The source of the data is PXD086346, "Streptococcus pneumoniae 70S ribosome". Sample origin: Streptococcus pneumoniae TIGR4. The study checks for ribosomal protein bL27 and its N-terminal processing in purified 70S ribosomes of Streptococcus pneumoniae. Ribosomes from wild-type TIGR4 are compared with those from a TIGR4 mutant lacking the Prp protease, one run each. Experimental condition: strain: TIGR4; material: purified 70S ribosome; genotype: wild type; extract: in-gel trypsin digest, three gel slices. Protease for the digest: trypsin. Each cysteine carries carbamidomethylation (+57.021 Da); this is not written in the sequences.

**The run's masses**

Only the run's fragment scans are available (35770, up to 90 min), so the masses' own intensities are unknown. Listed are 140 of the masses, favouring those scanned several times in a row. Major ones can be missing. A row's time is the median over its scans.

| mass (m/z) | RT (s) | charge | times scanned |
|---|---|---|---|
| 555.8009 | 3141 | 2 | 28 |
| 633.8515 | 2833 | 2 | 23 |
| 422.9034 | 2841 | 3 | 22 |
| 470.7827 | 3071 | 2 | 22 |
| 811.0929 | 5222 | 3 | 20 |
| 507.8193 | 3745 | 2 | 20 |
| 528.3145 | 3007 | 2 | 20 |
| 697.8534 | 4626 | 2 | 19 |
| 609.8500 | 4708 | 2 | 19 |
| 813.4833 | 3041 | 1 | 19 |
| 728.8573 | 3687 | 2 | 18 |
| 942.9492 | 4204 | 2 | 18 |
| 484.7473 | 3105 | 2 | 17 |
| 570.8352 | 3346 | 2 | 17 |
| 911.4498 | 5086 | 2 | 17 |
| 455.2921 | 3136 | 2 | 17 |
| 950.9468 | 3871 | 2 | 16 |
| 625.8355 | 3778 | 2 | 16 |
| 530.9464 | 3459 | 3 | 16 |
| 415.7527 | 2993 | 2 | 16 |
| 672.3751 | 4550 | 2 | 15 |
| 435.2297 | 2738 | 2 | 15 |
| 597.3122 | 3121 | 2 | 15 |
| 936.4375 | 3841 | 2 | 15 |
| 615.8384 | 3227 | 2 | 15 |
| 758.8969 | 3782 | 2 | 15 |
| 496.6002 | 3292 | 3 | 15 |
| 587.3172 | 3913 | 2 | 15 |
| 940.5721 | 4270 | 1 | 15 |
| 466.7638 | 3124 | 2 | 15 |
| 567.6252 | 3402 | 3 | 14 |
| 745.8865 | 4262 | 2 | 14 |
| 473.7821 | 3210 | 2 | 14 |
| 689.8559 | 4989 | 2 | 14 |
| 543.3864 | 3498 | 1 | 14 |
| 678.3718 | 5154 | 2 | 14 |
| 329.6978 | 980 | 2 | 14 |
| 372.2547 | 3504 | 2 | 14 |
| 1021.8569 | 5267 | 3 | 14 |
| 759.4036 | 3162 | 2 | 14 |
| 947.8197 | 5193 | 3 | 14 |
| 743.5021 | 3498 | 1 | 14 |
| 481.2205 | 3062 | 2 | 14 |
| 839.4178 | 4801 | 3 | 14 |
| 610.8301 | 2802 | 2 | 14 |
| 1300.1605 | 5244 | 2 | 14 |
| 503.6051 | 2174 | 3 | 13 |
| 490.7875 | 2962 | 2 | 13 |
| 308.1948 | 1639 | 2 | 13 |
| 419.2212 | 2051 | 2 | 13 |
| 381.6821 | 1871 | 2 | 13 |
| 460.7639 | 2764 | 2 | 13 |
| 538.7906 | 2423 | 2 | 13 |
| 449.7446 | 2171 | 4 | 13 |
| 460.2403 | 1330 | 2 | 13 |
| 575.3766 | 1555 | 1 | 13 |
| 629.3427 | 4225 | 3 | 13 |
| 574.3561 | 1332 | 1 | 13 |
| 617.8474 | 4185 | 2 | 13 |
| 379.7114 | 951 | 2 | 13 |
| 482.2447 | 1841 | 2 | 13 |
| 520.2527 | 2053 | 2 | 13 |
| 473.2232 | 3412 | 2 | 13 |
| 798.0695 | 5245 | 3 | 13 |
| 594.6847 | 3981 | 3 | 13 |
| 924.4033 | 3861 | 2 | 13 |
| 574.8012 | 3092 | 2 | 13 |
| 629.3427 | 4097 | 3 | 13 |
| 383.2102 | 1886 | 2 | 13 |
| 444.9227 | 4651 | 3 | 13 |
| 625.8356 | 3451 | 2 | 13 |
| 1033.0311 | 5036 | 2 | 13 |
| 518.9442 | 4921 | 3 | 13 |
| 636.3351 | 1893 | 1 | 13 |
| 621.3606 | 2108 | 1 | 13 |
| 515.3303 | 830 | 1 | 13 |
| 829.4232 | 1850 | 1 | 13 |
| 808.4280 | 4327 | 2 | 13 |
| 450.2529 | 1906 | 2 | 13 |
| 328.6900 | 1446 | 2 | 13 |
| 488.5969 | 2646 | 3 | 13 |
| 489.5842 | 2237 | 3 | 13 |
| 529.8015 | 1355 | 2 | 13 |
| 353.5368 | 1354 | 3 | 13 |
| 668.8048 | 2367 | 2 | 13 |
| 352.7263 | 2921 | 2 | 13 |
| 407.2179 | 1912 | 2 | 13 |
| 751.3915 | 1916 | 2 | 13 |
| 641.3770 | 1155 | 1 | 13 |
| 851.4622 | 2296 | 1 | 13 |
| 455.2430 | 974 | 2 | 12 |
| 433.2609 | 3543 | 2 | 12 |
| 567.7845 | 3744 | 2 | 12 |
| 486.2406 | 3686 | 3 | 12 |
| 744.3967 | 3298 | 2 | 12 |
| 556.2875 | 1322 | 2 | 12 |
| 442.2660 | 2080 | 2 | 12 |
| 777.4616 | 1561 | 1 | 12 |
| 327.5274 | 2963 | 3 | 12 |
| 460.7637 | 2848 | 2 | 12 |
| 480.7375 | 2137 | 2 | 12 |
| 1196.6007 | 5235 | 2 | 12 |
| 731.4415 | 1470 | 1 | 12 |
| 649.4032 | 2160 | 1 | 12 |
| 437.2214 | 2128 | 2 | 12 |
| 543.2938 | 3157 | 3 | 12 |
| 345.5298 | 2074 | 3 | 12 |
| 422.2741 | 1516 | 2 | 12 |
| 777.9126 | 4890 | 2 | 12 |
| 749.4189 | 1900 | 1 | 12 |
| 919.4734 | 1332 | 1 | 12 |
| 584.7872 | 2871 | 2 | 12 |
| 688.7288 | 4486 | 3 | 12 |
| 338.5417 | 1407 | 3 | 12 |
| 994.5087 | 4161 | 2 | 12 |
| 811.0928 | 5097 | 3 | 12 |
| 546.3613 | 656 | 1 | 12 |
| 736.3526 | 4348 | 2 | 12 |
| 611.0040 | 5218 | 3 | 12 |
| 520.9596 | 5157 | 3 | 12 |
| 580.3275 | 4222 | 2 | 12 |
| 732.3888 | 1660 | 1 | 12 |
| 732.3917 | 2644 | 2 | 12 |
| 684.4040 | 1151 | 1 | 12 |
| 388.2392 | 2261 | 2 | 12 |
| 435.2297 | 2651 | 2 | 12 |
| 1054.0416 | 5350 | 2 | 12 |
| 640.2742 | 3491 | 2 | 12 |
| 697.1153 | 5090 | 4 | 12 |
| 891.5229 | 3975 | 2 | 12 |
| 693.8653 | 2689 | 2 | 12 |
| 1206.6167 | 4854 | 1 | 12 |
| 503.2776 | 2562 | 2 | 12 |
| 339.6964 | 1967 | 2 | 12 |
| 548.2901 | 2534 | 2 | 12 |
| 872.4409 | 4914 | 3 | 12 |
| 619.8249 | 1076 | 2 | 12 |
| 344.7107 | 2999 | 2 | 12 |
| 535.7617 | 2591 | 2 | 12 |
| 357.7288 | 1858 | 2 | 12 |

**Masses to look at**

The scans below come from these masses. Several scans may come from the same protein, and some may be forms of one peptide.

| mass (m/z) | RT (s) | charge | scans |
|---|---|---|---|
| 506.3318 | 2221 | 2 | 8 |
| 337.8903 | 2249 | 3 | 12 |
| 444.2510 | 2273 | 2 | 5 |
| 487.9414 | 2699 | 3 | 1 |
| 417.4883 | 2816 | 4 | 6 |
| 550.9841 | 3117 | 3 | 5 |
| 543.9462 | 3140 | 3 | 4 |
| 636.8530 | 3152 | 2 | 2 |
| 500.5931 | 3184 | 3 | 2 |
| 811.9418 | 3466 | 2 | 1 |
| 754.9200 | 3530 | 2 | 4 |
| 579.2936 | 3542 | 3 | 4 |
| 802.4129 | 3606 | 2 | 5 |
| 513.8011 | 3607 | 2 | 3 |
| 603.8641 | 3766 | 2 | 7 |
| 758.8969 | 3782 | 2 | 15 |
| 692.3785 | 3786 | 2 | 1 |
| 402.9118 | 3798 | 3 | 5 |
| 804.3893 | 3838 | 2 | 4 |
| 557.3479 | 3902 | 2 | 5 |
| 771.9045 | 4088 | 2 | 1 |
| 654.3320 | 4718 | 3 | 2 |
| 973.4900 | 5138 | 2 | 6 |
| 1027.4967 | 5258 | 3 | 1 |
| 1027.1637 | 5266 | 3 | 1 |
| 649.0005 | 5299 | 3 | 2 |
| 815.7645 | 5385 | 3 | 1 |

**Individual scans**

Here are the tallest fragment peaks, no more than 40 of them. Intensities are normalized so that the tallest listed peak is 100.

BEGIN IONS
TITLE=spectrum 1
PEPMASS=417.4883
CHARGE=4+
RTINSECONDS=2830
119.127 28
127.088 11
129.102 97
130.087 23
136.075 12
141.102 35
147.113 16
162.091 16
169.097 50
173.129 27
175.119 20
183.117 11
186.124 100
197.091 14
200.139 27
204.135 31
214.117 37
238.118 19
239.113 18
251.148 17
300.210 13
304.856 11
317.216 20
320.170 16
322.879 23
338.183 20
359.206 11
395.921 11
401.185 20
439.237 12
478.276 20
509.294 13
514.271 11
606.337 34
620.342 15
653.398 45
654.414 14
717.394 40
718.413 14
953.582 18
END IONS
Peak annotations: 147.113 [y1]; 204.135 [y2]; 317.216 [y3]; 620.342 [y6]; 717.394 [y7]; 359.206 [y7^2+]; 509.294 [y10^2+]; 214.117 [b2]; 129.102 [y1-H2O]; 130.087 [y1-NH3]; 653.398 [y7-CH4SO]; 953.582 [y10-CH4SO]; 718.413 [y14-H2O^2+]; 197.091 [b2-NH3]; 186.124 [a2]; 320.170 [internal SLH-H2O]; 338.183 [internal SLH]; 401.185 [internal PGM[Oxidation]V]; 514.271 [internal PGM[Oxidation]VI]
Peptide: VNVSLHTAKPGM[Oxidation]VIGK [90%]

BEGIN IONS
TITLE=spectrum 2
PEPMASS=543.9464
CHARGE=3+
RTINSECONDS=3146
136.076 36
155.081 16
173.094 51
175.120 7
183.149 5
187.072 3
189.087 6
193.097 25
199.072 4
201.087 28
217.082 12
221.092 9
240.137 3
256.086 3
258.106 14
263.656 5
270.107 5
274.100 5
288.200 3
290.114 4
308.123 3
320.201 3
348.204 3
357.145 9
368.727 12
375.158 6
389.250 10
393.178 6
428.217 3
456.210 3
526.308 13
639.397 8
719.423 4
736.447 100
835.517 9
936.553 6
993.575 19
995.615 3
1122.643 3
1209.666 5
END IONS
Peak annotations: 175.120 [y1]; 288.200 [y2]; 389.250 [y3]; 526.308 [y4]; 263.656 [y4^2+]; 639.397 [y5]; 320.201 [y5^2+]; 736.447 [y6]; 368.727 [y6^2+]; 835.517 [y7]; 936.553 [y8]; 993.575 [y9]; 1122.643 [y10]; 1209.666 [y11]; 201.087 [b2]; 258.106 [b3]; 719.423 [y6-NH3]; 173.094 [a2]; 187.072 [internal EG]; 189.087 [internal SE-CO]; 193.097 [internal GY-CO]; 199.072 [internal SE-H2O]; 217.082 [internal SE]; 221.092 [internal GY]; 290.114 [internal GYS-H2O]; 308.123 [internal GYS]; 348.204 [internal PLH]; 136.076 [imm Y]
Peptide: AEGYSEGTVPLHTLR [99%]

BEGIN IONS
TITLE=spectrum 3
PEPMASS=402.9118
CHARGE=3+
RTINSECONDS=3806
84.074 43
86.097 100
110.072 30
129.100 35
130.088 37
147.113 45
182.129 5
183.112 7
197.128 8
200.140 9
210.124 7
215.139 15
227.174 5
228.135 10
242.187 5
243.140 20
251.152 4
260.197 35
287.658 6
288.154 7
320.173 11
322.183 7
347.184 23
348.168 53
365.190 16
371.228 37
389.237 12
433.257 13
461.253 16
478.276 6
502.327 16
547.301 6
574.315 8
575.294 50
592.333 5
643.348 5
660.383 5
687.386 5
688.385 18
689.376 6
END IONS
Peak annotations: 147.113 [y1]; 260.197 [y2]; 389.237 [y3]; 502.327 [y4]; 228.135 [b2]; 365.190 [b3]; 478.276 [b4]; 130.088 [y1-NH3]; 242.187 [y2-H2O]; 371.228 [y3-H2O]; 210.124 [b2-H2O]; 347.184 [b3-H2O]; 348.168 [b3-NH3]; 461.253 [b4-NH3]; 574.315 [b5-H2O]; 575.294 [b5-NH3]; 287.658 [b5-H2O^2+]; 288.154 [b5-NH3^2+]; 687.386 [b6-H2O]; 688.385 [b6-NH3]; 200.140 [a2]; 227.174 [internal II]; 251.152 [internal HI]; 86.097 [imm L/I]; 110.072 [imm H]
Peptide: QVHINIIEIK [99%]

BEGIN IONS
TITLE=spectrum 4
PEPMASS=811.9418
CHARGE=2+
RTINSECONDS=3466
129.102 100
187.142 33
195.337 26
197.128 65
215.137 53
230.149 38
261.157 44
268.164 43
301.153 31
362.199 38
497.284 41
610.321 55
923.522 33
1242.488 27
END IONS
Peak annotations: 261.157 [y2]; 362.199 [y3]; 610.321 [y5]; 923.522 [y8]; 215.137 [b2]; 197.128 [b2-H2O]; 268.164 [b3-H2O]; 187.142 [a2]; 230.149 [internal TK]; 301.153 [internal TAQ]
Peptide: LTAQTGQITVTFTKN [90%]

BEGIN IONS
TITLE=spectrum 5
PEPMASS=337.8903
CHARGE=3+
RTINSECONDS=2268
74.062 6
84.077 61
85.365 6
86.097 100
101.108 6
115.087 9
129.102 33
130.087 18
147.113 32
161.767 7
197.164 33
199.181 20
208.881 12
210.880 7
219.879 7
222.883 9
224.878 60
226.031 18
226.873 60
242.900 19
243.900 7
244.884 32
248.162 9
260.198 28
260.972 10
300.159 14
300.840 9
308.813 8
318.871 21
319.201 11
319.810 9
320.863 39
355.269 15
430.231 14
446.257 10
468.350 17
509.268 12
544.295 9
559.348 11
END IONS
Peak annotations: 147.113 [y1]; 248.162 [y2]; 319.201 [y3]; 355.269 [b3]; 468.350 [b4]; 129.102 [y1-H2O]; 130.087 [y1-NH3]; 430.231 [y4-NH3]; 101.108 [a1]; 86.097 [imm L/I]
Peptide: KIILPQATK [99%]

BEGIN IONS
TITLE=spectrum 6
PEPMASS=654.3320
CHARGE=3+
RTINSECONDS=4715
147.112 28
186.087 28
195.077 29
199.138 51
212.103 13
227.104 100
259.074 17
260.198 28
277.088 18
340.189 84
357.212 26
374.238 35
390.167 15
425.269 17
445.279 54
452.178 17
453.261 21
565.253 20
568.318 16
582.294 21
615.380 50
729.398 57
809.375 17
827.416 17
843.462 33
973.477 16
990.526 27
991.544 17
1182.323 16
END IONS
Peak annotations: 147.112 [y1]; 260.198 [y2]; 374.238 [y3]; 445.279 [y4]; 615.380 [y6]; 843.462 [y8]; 990.526 [y9]; 582.294 [b6]; 357.212 [y3-NH3]; 452.178 [b5-NH3]; 565.253 [b6-NH3]; 390.167 [internal IEM[Oxidation]]
Peptide: GANPELIEM[Oxidation]FNNGLANLK [90%]

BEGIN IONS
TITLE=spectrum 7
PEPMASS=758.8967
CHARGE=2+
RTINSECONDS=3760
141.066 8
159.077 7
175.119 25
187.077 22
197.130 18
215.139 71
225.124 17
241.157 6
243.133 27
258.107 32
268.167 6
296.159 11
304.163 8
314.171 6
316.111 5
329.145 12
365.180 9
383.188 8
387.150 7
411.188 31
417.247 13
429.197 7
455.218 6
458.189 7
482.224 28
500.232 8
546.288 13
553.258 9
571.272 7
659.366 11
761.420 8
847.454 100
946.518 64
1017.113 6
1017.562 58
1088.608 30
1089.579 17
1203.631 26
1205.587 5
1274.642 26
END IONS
Peak annotations: 175.119 [y1]; 304.163 [y2]; 417.247 [y3]; 546.288 [y4]; 659.366 [y5]; 847.454 [y7]; 946.518 [y8]; 1017.562 [y9]; 1088.608 [y10]; 1203.631 [y11]; 1274.642 [y12]; 243.133 [b2]; 314.171 [b3]; 429.197 [b4]; 500.232 [b5]; 571.272 [b6]; 225.124 [b2-H2O]; 296.159 [b3-H2O]; 411.188 [b4-H2O]; 482.224 [b5-H2O]; 553.258 [b6-H2O]; 215.139 [a2]; 258.107 [internal ADA]; 329.145 [internal ADAA]
Peptide: ELADAAVSTIEIER [99%]

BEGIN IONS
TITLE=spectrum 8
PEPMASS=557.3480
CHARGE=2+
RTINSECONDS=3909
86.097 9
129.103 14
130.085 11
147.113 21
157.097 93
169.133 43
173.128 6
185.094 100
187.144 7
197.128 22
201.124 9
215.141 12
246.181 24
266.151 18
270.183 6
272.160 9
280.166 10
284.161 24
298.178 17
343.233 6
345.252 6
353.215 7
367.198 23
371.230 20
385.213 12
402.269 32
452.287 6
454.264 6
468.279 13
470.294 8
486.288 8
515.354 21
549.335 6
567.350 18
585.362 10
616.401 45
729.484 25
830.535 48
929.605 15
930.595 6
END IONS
Peak annotations: 147.113 [y1]; 246.181 [y2]; 345.252 [y3]; 402.269 [y4]; 515.354 [y5]; 616.401 [y6]; 729.484 [y7]; 830.535 [y8]; 929.605 [y9]; 185.094 [b2]; 284.161 [b3]; 385.213 [b4]; 129.103 [y1-H2O]; 130.085 [y1-NH3]; 266.151 [b3-H2O]; 367.198 [b4-H2O]; 157.097 [a2]; 169.133 [internal PV-CO]; 173.128 [internal VT-CO]; 187.144 [internal TI-CO]; 197.128 [internal PV]; 201.124 [internal VT]; 215.141 [internal TI]; 270.183 [internal LGV]; 272.160 [internal TLG]; 280.166 [internal PVT-H2O]; 298.178 [internal PVT]; 371.230 [internal TLGV]; 86.097 [imm L/I]
Peptide: SPVTITLGVVK [99%]

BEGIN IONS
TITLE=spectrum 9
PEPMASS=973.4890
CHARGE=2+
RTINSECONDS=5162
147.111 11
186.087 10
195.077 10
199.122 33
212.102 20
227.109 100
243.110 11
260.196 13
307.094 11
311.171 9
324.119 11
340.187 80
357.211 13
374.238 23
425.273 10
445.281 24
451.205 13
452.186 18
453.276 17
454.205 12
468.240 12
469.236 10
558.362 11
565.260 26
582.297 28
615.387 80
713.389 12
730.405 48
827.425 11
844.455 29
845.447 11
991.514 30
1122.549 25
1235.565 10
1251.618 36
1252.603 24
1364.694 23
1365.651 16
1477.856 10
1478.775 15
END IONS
Compared with scan 6, this peptide measures about 15.01 Da lighter. The peaks in common include scan 6's b6, y1, y2, y3, y4 and y6.
Peak annotations: 147.111 [y1]; 260.196 [y2]; 374.238 [y3]; 445.281 [y4]; 558.362 [y5]; 615.387 [y6]; 730.405 [y7]; 844.455 [y8]; 991.514 [y9]; 1122.549 [y10]; 1251.618 [y11]; 1364.694 [y12]; 243.110 [b3]; 582.297 [b6]; 357.211 [y3-NH3]; 713.389 [y7-NH3]; 827.425 [y8-NH3]; 452.186 [b5-NH3]; 565.260 [b6-NH3]; 186.087 [internal AN]; 212.102 [internal NP]; 340.187 [internal PEL]
Peptide: GANPELIEMFNN[Deamidated]GLANLK [98%]

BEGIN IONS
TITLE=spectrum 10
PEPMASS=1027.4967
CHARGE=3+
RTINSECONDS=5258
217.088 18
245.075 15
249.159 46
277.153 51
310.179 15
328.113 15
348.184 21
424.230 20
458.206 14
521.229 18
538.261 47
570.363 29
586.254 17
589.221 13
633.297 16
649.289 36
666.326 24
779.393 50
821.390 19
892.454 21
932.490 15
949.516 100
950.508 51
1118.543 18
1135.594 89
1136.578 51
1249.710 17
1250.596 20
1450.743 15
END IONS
Peak annotations: 310.179 [y2]; 538.261 [y4]; 666.326 [y5]; 779.393 [y6]; 949.516 [y8]; 1135.594 [y9]; 1450.743 [y12]; 277.153 [b2]; 521.229 [y4-NH3]; 649.289 [y5-NH3]; 932.490 [y8-NH3]; 1118.543 [y9-NH3]; 633.297 [b6-H2O]; 249.159 [a2]; 245.075 [internal DE]
Peptide: YLASESSTASTSTVDETTLWGLLQNNYK picked at isotope +1 [90%]

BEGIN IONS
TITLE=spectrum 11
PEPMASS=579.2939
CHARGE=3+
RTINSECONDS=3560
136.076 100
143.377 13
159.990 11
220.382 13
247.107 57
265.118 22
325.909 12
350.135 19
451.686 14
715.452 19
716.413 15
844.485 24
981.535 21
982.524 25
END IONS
Peak annotations: 715.452 [y6]; 844.485 [y7]; 981.535 [y8]; 265.118 [a2]; 350.135 [internal YAD]; 136.076 [imm Y]
Peptide: EYADYLHEDLAIRK [60%] / none of these [40%]

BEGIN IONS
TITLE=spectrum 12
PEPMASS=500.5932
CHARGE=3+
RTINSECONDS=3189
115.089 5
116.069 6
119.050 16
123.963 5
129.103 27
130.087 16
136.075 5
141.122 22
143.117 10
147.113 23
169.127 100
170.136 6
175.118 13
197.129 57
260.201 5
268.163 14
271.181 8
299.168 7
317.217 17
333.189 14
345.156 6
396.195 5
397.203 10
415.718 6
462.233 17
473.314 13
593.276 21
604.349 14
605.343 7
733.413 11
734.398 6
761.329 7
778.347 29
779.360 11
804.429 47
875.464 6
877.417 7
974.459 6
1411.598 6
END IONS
Peak annotations: 175.118 [y1]; 333.189 [y3]; 462.233 [y4]; 593.276 [y5]; 778.347 [y7]; 877.417 [y8]; 974.459 [y9]; 761.329 [y7-NH3]; 605.343 [b7-H2O]
Peptide: GGIQAVPVGQMEASR [99%]

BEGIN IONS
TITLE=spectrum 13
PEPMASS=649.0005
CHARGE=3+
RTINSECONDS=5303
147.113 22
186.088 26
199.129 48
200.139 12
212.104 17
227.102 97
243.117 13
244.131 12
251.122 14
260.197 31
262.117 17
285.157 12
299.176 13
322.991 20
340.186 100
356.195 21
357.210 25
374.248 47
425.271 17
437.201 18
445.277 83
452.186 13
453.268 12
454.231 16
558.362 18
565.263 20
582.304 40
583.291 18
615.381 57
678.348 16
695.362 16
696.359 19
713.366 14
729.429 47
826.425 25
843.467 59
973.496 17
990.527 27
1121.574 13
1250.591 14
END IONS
Against scan 9, the neutral mass is about 0.98 Da lighter. Recurring here: scan 9's y1, y2, y4, y5 and y6. Shifted by that mass: that scan's y7 to 729.429, y8 to 843.467, y9 to 990.527, y10 to 1121.574.
Peak annotations: 147.113 [y1]; 260.197 [y2]; 445.277 [y4]; 558.362 [y5]; 615.381 [y6]; 729.429 [y7]; 843.467 [y8]; 990.527 [y9]; 1121.574 [y10]; 357.210 [y3-NH3]; 565.263 [b6-NH3]; 678.348 [b7-NH3]; 186.088 [internal AN]; 212.104 [internal NP]; 227.102 [internal PE]; 262.117 [internal FN]; 285.157 [internal NGL]; 340.186 [internal PEL]; 356.195 [internal NGLA]; 453.268 [internal PELI]; 454.231 [internal NPEL]
Peptide: GANPELIEMFNNGLANLK [99%]

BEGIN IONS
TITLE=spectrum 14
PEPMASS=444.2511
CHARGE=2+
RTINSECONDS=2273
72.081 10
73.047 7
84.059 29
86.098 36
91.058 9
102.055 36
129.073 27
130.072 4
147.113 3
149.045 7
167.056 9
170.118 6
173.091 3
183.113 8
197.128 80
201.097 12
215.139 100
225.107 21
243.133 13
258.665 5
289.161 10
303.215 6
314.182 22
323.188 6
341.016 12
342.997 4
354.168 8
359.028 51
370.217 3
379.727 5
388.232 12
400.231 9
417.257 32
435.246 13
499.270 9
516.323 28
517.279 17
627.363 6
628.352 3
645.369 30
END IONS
Peak annotations: none
Peptide: no confident match

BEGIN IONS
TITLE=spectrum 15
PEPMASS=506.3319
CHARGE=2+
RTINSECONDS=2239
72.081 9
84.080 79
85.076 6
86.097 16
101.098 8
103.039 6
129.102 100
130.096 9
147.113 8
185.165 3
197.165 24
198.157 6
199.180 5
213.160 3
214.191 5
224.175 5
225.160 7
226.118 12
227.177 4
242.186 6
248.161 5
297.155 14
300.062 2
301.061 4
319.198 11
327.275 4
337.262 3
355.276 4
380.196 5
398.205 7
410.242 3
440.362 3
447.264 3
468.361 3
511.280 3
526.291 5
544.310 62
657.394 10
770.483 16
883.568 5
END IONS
The same neutral mass as scan 5, in a different charge state and at about the same time. The peaks in common include that scan's b3, b4, y1, y2 and y3.
Peak annotations: 147.113 [y1]; 248.161 [y2]; 319.198 [y3]; 544.310 [y5]; 657.394 [y6]; 770.483 [y7]; 883.568 [y8]; 242.186 [b2]; 355.276 [b3]; 468.361 [b4]; 129.102 [y1-H2O]; 224.175 [b2-H2O]; 225.160 [b2-NH3]; 337.262 [b3-H2O]; 214.191 [a2]; 327.275 [a3]; 440.362 [a4]; 297.155 [internal PQA]; 398.205 [internal PQAT]; 410.242 [internal LPQA]; 84.080 [imm K-NH3]; 86.097 [imm L/I]
Peptide: KIILPQATK [99%]

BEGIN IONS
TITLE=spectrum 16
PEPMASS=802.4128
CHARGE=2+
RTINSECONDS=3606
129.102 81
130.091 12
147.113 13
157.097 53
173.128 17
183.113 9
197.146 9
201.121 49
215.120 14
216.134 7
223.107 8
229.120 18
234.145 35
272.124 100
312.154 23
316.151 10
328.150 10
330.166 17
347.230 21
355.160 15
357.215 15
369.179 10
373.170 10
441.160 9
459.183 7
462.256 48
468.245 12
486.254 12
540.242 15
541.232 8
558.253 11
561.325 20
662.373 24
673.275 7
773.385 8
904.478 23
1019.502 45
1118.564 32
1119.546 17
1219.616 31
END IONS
Peak annotations: 147.113 [y1]; 234.145 [y2]; 347.230 [y3]; 462.256 [y4]; 561.325 [y5]; 662.373 [y6]; 904.478 [y8]; 1019.502 [y9]; 1118.564 [y10]; 1219.616 [y11]; 157.097 [b2]; 272.124 [b3]; 486.254 [b5]; 216.134 [y2-H2O]; 468.245 [b5-H2O]; 129.102 [a2]; 229.120 [internal DL]; 312.154 [internal DLT-H2O]; 316.151 [internal TVD]; 330.166 [internal DLT]; 459.183 [internal DNQT]
Peptide: GVDLTVDNQTVDLSK [99%]

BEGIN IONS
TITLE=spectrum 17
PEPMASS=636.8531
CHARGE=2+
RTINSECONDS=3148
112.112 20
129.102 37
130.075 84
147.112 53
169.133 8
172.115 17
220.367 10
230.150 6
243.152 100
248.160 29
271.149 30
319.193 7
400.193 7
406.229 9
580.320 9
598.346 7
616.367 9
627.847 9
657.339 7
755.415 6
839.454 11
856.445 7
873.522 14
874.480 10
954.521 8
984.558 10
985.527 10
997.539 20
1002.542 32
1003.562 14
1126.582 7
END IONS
Peak annotations: none
Peptide: unknown

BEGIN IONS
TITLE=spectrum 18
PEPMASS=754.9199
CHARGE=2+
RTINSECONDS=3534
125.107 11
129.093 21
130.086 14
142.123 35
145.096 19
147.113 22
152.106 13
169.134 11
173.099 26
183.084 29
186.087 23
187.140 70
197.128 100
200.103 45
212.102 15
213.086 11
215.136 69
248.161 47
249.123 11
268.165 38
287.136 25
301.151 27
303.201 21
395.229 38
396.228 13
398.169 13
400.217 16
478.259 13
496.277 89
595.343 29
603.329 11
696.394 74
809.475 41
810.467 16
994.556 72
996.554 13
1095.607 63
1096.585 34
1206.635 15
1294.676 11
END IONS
Compared with scan 4, the neutral mass is about 114.04 Da lighter. The peaks in common include that scan's b2. Moved by the same mass: that scan's y2 to 147.113 (y1 here), y3 to 248.161 (y2 here), y5 to 496.277 (y4 here), y8 to 809.475 (y7 here).
Peak annotations: 147.113 [y1]; 248.161 [y2]; 395.229 [y3]; 496.277 [y4]; 595.343 [y5]; 696.394 [y6]; 809.475 [y7]; 994.556 [y9]; 1095.607 [y10]; 215.136 [b2]; 130.086 [y1-NH3]; 1206.635 [y11-NH3]; 603.329 [y11-H2O^2+]; 197.128 [b2-H2O]; 268.165 [b3-H2O]; 396.228 [b4-H2O]; 186.087 [internal GQ]; 200.103 [internal AQ]; 249.123 [internal TF]; 287.136 [internal QTG]; 301.151 [internal TAQ]; 400.217 [internal TGQI]
Peptide: LTAQTGQITVTFTK [99%]

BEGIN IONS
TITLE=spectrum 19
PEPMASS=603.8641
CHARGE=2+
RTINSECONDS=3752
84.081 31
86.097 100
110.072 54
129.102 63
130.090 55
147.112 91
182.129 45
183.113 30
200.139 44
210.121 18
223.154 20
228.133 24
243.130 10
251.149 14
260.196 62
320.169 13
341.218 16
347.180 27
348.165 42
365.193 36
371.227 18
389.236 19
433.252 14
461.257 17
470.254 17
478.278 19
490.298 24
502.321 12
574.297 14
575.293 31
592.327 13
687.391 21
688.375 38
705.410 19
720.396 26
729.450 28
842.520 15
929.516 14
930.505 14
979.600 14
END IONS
Same neutral mass as scan 3, at another charge. The peaks in common include that scan's b2, b3, b4, y1, y2, y3 and y4.
Peak annotations: 147.112 [y1]; 260.196 [y2]; 389.236 [y3]; 502.321 [y4]; 729.450 [y6]; 842.520 [y7]; 979.600 [y8]; 490.298 [y8^2+]; 228.133 [b2]; 365.193 [b3]; 478.278 [b4]; 592.327 [b5]; 705.410 [b6]; 129.102 [y1-H2O]; 371.227 [y3-H2O]; 210.121 [b2-H2O]; 347.180 [b3-H2O]; 348.165 [b3-NH3]; 575.293 [b5-NH3]; 687.391 [b6-H2O]; 688.375 [b6-NH3]; 929.516 [b8-H2O]; 930.505 [b8-NH3]; 200.139 [a2]; 223.154 [internal HI-CO]; 251.149 [internal HI]; 341.218 [internal INI]; 84.081 [imm K-NH3]; 86.097 [imm L/I]; 110.072 [imm H]
Peptide: QVHINIIEIK [99%]

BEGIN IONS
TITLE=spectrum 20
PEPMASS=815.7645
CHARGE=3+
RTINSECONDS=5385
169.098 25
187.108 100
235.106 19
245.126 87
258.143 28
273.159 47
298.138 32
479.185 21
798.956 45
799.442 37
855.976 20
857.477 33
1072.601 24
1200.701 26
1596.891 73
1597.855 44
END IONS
Peak annotations: 1200.701 [y10]; 1596.891 [y14]; 798.956 [y14^2+]; 187.108 [b2]; 258.143 [b3]; 169.098 [b2-H2O]; 298.138 [internal PAE]
Peptide: SVASFDEIPAEVQEEIKAELLK [60%] / none of these [40%]

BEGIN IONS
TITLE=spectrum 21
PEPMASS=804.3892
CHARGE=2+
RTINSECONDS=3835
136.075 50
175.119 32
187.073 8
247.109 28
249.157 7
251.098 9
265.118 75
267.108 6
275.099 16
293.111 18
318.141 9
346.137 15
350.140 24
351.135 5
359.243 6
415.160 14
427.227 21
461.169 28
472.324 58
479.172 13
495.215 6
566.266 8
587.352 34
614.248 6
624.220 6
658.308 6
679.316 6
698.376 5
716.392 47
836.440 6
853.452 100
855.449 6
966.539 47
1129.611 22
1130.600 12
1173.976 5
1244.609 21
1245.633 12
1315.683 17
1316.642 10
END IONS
Peak annotations: 175.119 [y1]; 359.243 [y3]; 472.324 [y4]; 587.352 [y5]; 716.392 [y6]; 853.452 [y7]; 427.227 [y7^2+]; 966.539 [y8]; 1129.611 [y9]; 1244.609 [y10]; 1315.683 [y11]; 293.111 [b2]; 479.172 [b4]; 698.376 [y6-H2O]; 836.440 [y7-NH3]; 275.099 [b2-H2O]; 346.137 [b3-H2O]; 461.169 [b4-H2O]; 624.220 [b5-H2O]; 265.118 [a2]; 187.073 [internal AD]; 267.108 [internal HE]; 136.075 [imm Y]
Peptide: EYADYLHEDLAIR [99%]

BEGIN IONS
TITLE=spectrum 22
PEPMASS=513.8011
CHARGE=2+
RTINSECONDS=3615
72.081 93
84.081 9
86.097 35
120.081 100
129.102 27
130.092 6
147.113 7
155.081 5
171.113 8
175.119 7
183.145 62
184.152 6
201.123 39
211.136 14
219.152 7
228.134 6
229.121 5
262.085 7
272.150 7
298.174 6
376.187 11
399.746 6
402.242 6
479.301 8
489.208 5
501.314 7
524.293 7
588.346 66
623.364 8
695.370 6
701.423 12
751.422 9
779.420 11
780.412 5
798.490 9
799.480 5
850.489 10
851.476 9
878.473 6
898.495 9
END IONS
Peak annotations: 175.119 [y1]; 402.242 [y3]; 501.314 [y4]; 588.346 [y5]; 701.423 [y6]; 798.490 [y7]; 399.746 [y7^2+]; 229.121 [b2]; 201.123 [a2]; 298.174 [a3]; 228.134 [internal IN]; 72.081 [imm V]; 86.097 [imm L/I]
Peptide: DLPISVINR [99%]

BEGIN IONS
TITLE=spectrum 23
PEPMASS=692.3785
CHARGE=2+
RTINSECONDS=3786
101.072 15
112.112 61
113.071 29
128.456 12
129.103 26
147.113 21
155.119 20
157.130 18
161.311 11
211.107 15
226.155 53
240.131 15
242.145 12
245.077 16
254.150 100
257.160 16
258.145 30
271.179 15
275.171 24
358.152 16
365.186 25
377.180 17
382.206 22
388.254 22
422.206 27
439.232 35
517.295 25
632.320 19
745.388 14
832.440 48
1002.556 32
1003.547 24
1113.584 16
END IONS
Peak annotations: 147.113 [y1]; 275.171 [y2]; 388.254 [y3]; 517.295 [y4]; 632.320 [y5]; 832.440 [y7]; 1002.556 [y9]; 254.150 [b2]; 382.206 [b3]; 439.232 [b4]; 129.103 [y1-H2O]; 257.160 [y2-H2O]; 258.145 [y2-NH3]; 1113.584 [y10-NH3]; 365.186 [b3-NH3]; 422.206 [b4-NH3]; 112.112 [a1]; 226.155 [a2]; 245.077 [internal DE]; 101.072 [imm Q]
Peptide: [Delta:H(2)C(2)]-INQGLSLDELQK [90%]

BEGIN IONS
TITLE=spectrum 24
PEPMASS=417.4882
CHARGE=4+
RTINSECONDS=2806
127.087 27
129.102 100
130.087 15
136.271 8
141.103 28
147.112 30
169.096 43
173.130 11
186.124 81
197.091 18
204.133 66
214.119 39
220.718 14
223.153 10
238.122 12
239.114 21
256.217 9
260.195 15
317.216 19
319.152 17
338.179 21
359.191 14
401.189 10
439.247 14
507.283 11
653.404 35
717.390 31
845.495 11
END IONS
The same precursor as scan 1 and at about the same time. The peaks in common include scan 1's b2, y1, y2, y3 and y7.
Peak annotations: 147.112 [y1]; 204.133 [y2]; 317.216 [y3]; 717.390 [y7]; 845.495 [y8]; 214.119 [b2]; 129.102 [y1-H2O]; 130.087 [y1-NH3]; 197.091 [b2-NH3]; 186.124 [a2]; 239.114 [internal HT]; 338.179 [internal SLH]
Peptide: VNVSLHTAKPGM[Oxidation]VIGK [90%]

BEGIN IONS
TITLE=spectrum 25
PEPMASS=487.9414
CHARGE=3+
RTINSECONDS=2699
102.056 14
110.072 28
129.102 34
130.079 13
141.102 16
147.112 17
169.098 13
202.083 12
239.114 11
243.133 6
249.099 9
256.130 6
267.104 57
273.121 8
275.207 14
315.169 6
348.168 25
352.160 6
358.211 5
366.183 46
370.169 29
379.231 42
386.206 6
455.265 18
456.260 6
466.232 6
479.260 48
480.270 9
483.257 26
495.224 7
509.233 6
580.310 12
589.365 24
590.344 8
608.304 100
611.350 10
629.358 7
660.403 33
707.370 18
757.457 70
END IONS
Peak annotations: 147.112 [y1]; 275.207 [y2]; 479.260 [b4]; 129.102 [y1-H2O]; 102.056 [imm E]; 110.072 [imm H]
Peptide: LIDHYGIEFVKK [45%] / none of these [55%]
Probable second peptide in the scan: HEVLEVPASNIKK [z=3] - 589.365 [y5]; 608.304 [b5]; 660.403 [y6]; 707.370 [b6]; 757.457 [y7]

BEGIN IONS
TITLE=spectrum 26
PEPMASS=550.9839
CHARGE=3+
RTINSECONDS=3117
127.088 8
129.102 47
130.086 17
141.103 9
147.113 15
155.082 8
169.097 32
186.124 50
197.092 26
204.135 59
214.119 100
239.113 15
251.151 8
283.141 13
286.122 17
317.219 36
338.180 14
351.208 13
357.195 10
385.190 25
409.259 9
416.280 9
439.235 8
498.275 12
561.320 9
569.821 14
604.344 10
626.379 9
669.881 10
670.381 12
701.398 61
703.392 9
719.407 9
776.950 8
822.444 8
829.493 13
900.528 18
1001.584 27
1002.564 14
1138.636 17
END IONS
Relative to scan 24, the neutral mass is about 15.99 Da lighter. The peaks in common include scan 24's b2, y1, y2 and y3. Moved by the same mass: that scan's y7 to 701.398, y8 to 829.493.
Peak annotations: 147.113 [y1]; 204.135 [y2]; 317.219 [y3]; 416.280 [y4]; 604.344 [y6]; 701.398 [y7]; 351.208 [y7^2+]; 829.493 [y8]; 900.528 [y9]; 1001.584 [y10]; 1138.636 [y11]; 569.821 [y11^2+]; 669.881 [y13^2+]; 719.407 [y14^2+]; 214.119 [b2]; 822.444 [b8]; 129.102 [y1-H2O]; 130.086 [y1-NH3]; 561.320 [y11-NH3^2+]; 197.092 [b2-NH3]; 186.124 [a2]; 127.088 [internal PG-CO]; 155.082 [internal PG]; 239.113 [internal HT]; 251.151 [internal LH]; 286.122 [internal PGM]; 338.180 [internal SLH]; 385.190 [internal PGMV]; 498.275 [internal PGMVI]; 670.381 [y13^2+ 13C]
Peptide: VNVSLHTAKPGMVIGK [99%]

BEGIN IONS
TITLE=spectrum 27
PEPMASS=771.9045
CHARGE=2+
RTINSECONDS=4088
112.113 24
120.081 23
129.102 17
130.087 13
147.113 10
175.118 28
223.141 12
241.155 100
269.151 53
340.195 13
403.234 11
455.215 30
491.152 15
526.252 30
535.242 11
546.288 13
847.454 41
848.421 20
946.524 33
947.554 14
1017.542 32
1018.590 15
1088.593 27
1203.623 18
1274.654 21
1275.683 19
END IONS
Relative to scan 7, this peptide measures about 26.02 Da heavier. The peaks in common include that scan's y1, y4, y7, y8, y10, y11 and y12. Shifted by that mass: that scan's b2 to 269.151, b4 to 455.215, b5 to 526.252.
Peak annotations: 175.118 [y1]; 546.288 [y4]; 847.454 [y7]; 946.524 [y8]; 1088.593 [y10]; 1203.623 [y11]; 1274.654 [y12]; 269.151 [b2]; 455.215 [b4]; 526.252 [b5]; 241.155 [a2]
Peptide: [Delta:H(2)C(2)]-ELADAAVSTIEIER [90%]

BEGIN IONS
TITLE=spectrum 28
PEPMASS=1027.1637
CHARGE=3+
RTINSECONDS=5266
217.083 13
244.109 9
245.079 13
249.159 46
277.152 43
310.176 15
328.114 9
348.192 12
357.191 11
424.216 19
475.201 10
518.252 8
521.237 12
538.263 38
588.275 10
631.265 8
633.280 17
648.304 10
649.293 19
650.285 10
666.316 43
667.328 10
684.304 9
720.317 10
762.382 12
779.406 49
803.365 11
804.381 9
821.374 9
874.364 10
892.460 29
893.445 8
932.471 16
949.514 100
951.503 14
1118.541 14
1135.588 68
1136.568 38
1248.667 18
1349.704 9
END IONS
Peak annotations: 310.176 [y2]; 424.216 [y3]; 538.263 [y4]; 666.316 [y5]; 779.406 [y6]; 949.514 [y8]; 1135.588 [y9]; 1248.667 [y10]; 1349.704 [y11]; 277.152 [b2]; 348.192 [b3]; 521.237 [y4-NH3]; 649.293 [y5-NH3]; 762.382 [y6-NH3]; 932.471 [y8-NH3]; 1118.541 [y9-NH3]; 633.280 [b6-H2O]; 720.317 [b7-H2O]; 821.374 [b8-H2O]; 249.159 [a2]; 217.083 [internal SE]; 244.109 [internal WG]; 245.079 [internal DE]; 357.191 [internal LWG]
Peptide: YLASESSTASTSTVDETTLWGLLQNNYK [90%]

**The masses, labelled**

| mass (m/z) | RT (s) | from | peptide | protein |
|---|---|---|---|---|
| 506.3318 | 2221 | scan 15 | KIILPQATK | Amino acid ABC transporter, amino acid-binding protein/permease protein (A0A0H2UQ91) |
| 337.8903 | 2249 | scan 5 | KIILPQATK | Amino acid ABC transporter, amino acid-binding protein/permease protein (A0A0H2UQ91) |
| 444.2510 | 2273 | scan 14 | unknown | - |
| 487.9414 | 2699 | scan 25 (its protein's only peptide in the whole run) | LIDHYGIEFVKK (only a guess) | Degenerate transposase (Orf1) (Q8DP57), if the peptide is right (rests on one peptide) |
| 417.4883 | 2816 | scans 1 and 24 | VNVSLHTAKPGM[Oxidation]VIGK | rpsC |
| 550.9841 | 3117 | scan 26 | VNVSLHTAKPGMVIGK | rpsC |
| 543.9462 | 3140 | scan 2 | AEGYSEGTVPLHTLR | rpsC |
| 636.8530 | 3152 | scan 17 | unknown | - |
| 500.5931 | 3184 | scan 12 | GGIQAVPVGQMEASR | Amino acid ABC transporter, amino acid-binding protein/permease protein (A0A0H2UQ91) |
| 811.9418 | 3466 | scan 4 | LTAQTGQITVTFTKN | rodZ |
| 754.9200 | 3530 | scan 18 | LTAQTGQITVTFTK | rodZ |
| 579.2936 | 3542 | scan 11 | EYADYLHEDLAIRK (uncertain) | rpsC, if the peptide is right |
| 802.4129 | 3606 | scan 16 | GVDLTVDNQTVDLSK | rodZ |
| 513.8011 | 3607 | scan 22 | DLPISVINR | pstS1 |
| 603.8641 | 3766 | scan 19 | QVHINIIEIK | rpsC |
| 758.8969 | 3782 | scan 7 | ELADAAVSTIEIER | rpsC |
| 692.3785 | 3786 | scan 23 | [Delta:H(2)C(2)]-INQGLSLDELQK | rodZ |
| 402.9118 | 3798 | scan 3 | QVHINIIEIK | rpsC |
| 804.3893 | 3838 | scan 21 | EYADYLHEDLAIR | rpsC |
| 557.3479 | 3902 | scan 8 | SPVTITLGVVK | rodZ |
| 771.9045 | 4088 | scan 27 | [Delta:H(2)C(2)]-ELADAAVSTIEIER | rpsC |
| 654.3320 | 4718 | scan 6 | GANPELIEM[Oxidation]FNNGLANLK | Amino acid ABC transporter, amino acid-binding protein/permease protein (A0A0H2UQ91) |
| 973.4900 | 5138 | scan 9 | GANPELIEMFNN[Deamidated]GLANLK | Amino acid ABC transporter, amino acid-binding protein/permease protein (A0A0H2UQ91) |
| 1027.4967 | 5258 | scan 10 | YLASESSTASTSTVDETTLWGLLQNNYK picked at isotope +1 | Amino acid ABC transporter, amino acid-binding protein/permease protein (A0A0H2UQ91) |
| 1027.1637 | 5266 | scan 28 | YLASESSTASTSTVDETTLWGLLQNNYK | Amino acid ABC transporter, amino acid-binding protein/permease protein (A0A0H2UQ91) |
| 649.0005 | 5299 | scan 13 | GANPELIEMFNNGLANLK | Amino acid ABC transporter, amino acid-binding protein/permease protein (A0A0H2UQ91) |
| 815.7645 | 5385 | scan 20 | SVASFDEIPAEVQEEIKAELLK (uncertain) | proS, if the peptide is right |

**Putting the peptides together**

- Scans 1, 2, 3, 7, 19, 21, 24, 26 and 27: 5 peptides of Small ribosomal subunit protein uS3 (rpsC, P0A4C3). These scans cover residues 27-39, 45-58, 63-78, 97-106 and 164-178 of its 217 residues. Scan 11 may belong here too.
- Scans 4, 8, 16, 18 and 23: 5 peptides of Cytoskeleton protein RodZ (rodZ, Q8DMX7). These scans cover residues 18-29 and 236-276 of its 276 residues.
- Scans 5, 6, 9, 10, 12, 13, 15 and 28: 4 peptides of Amino acid ABC transporter, amino acid-binding protein/permease protein (SP_1241, A0A0H2UQ91). These scans cover residues 456-473, 485-512, 615-629 and 641-649 of its 721 residues.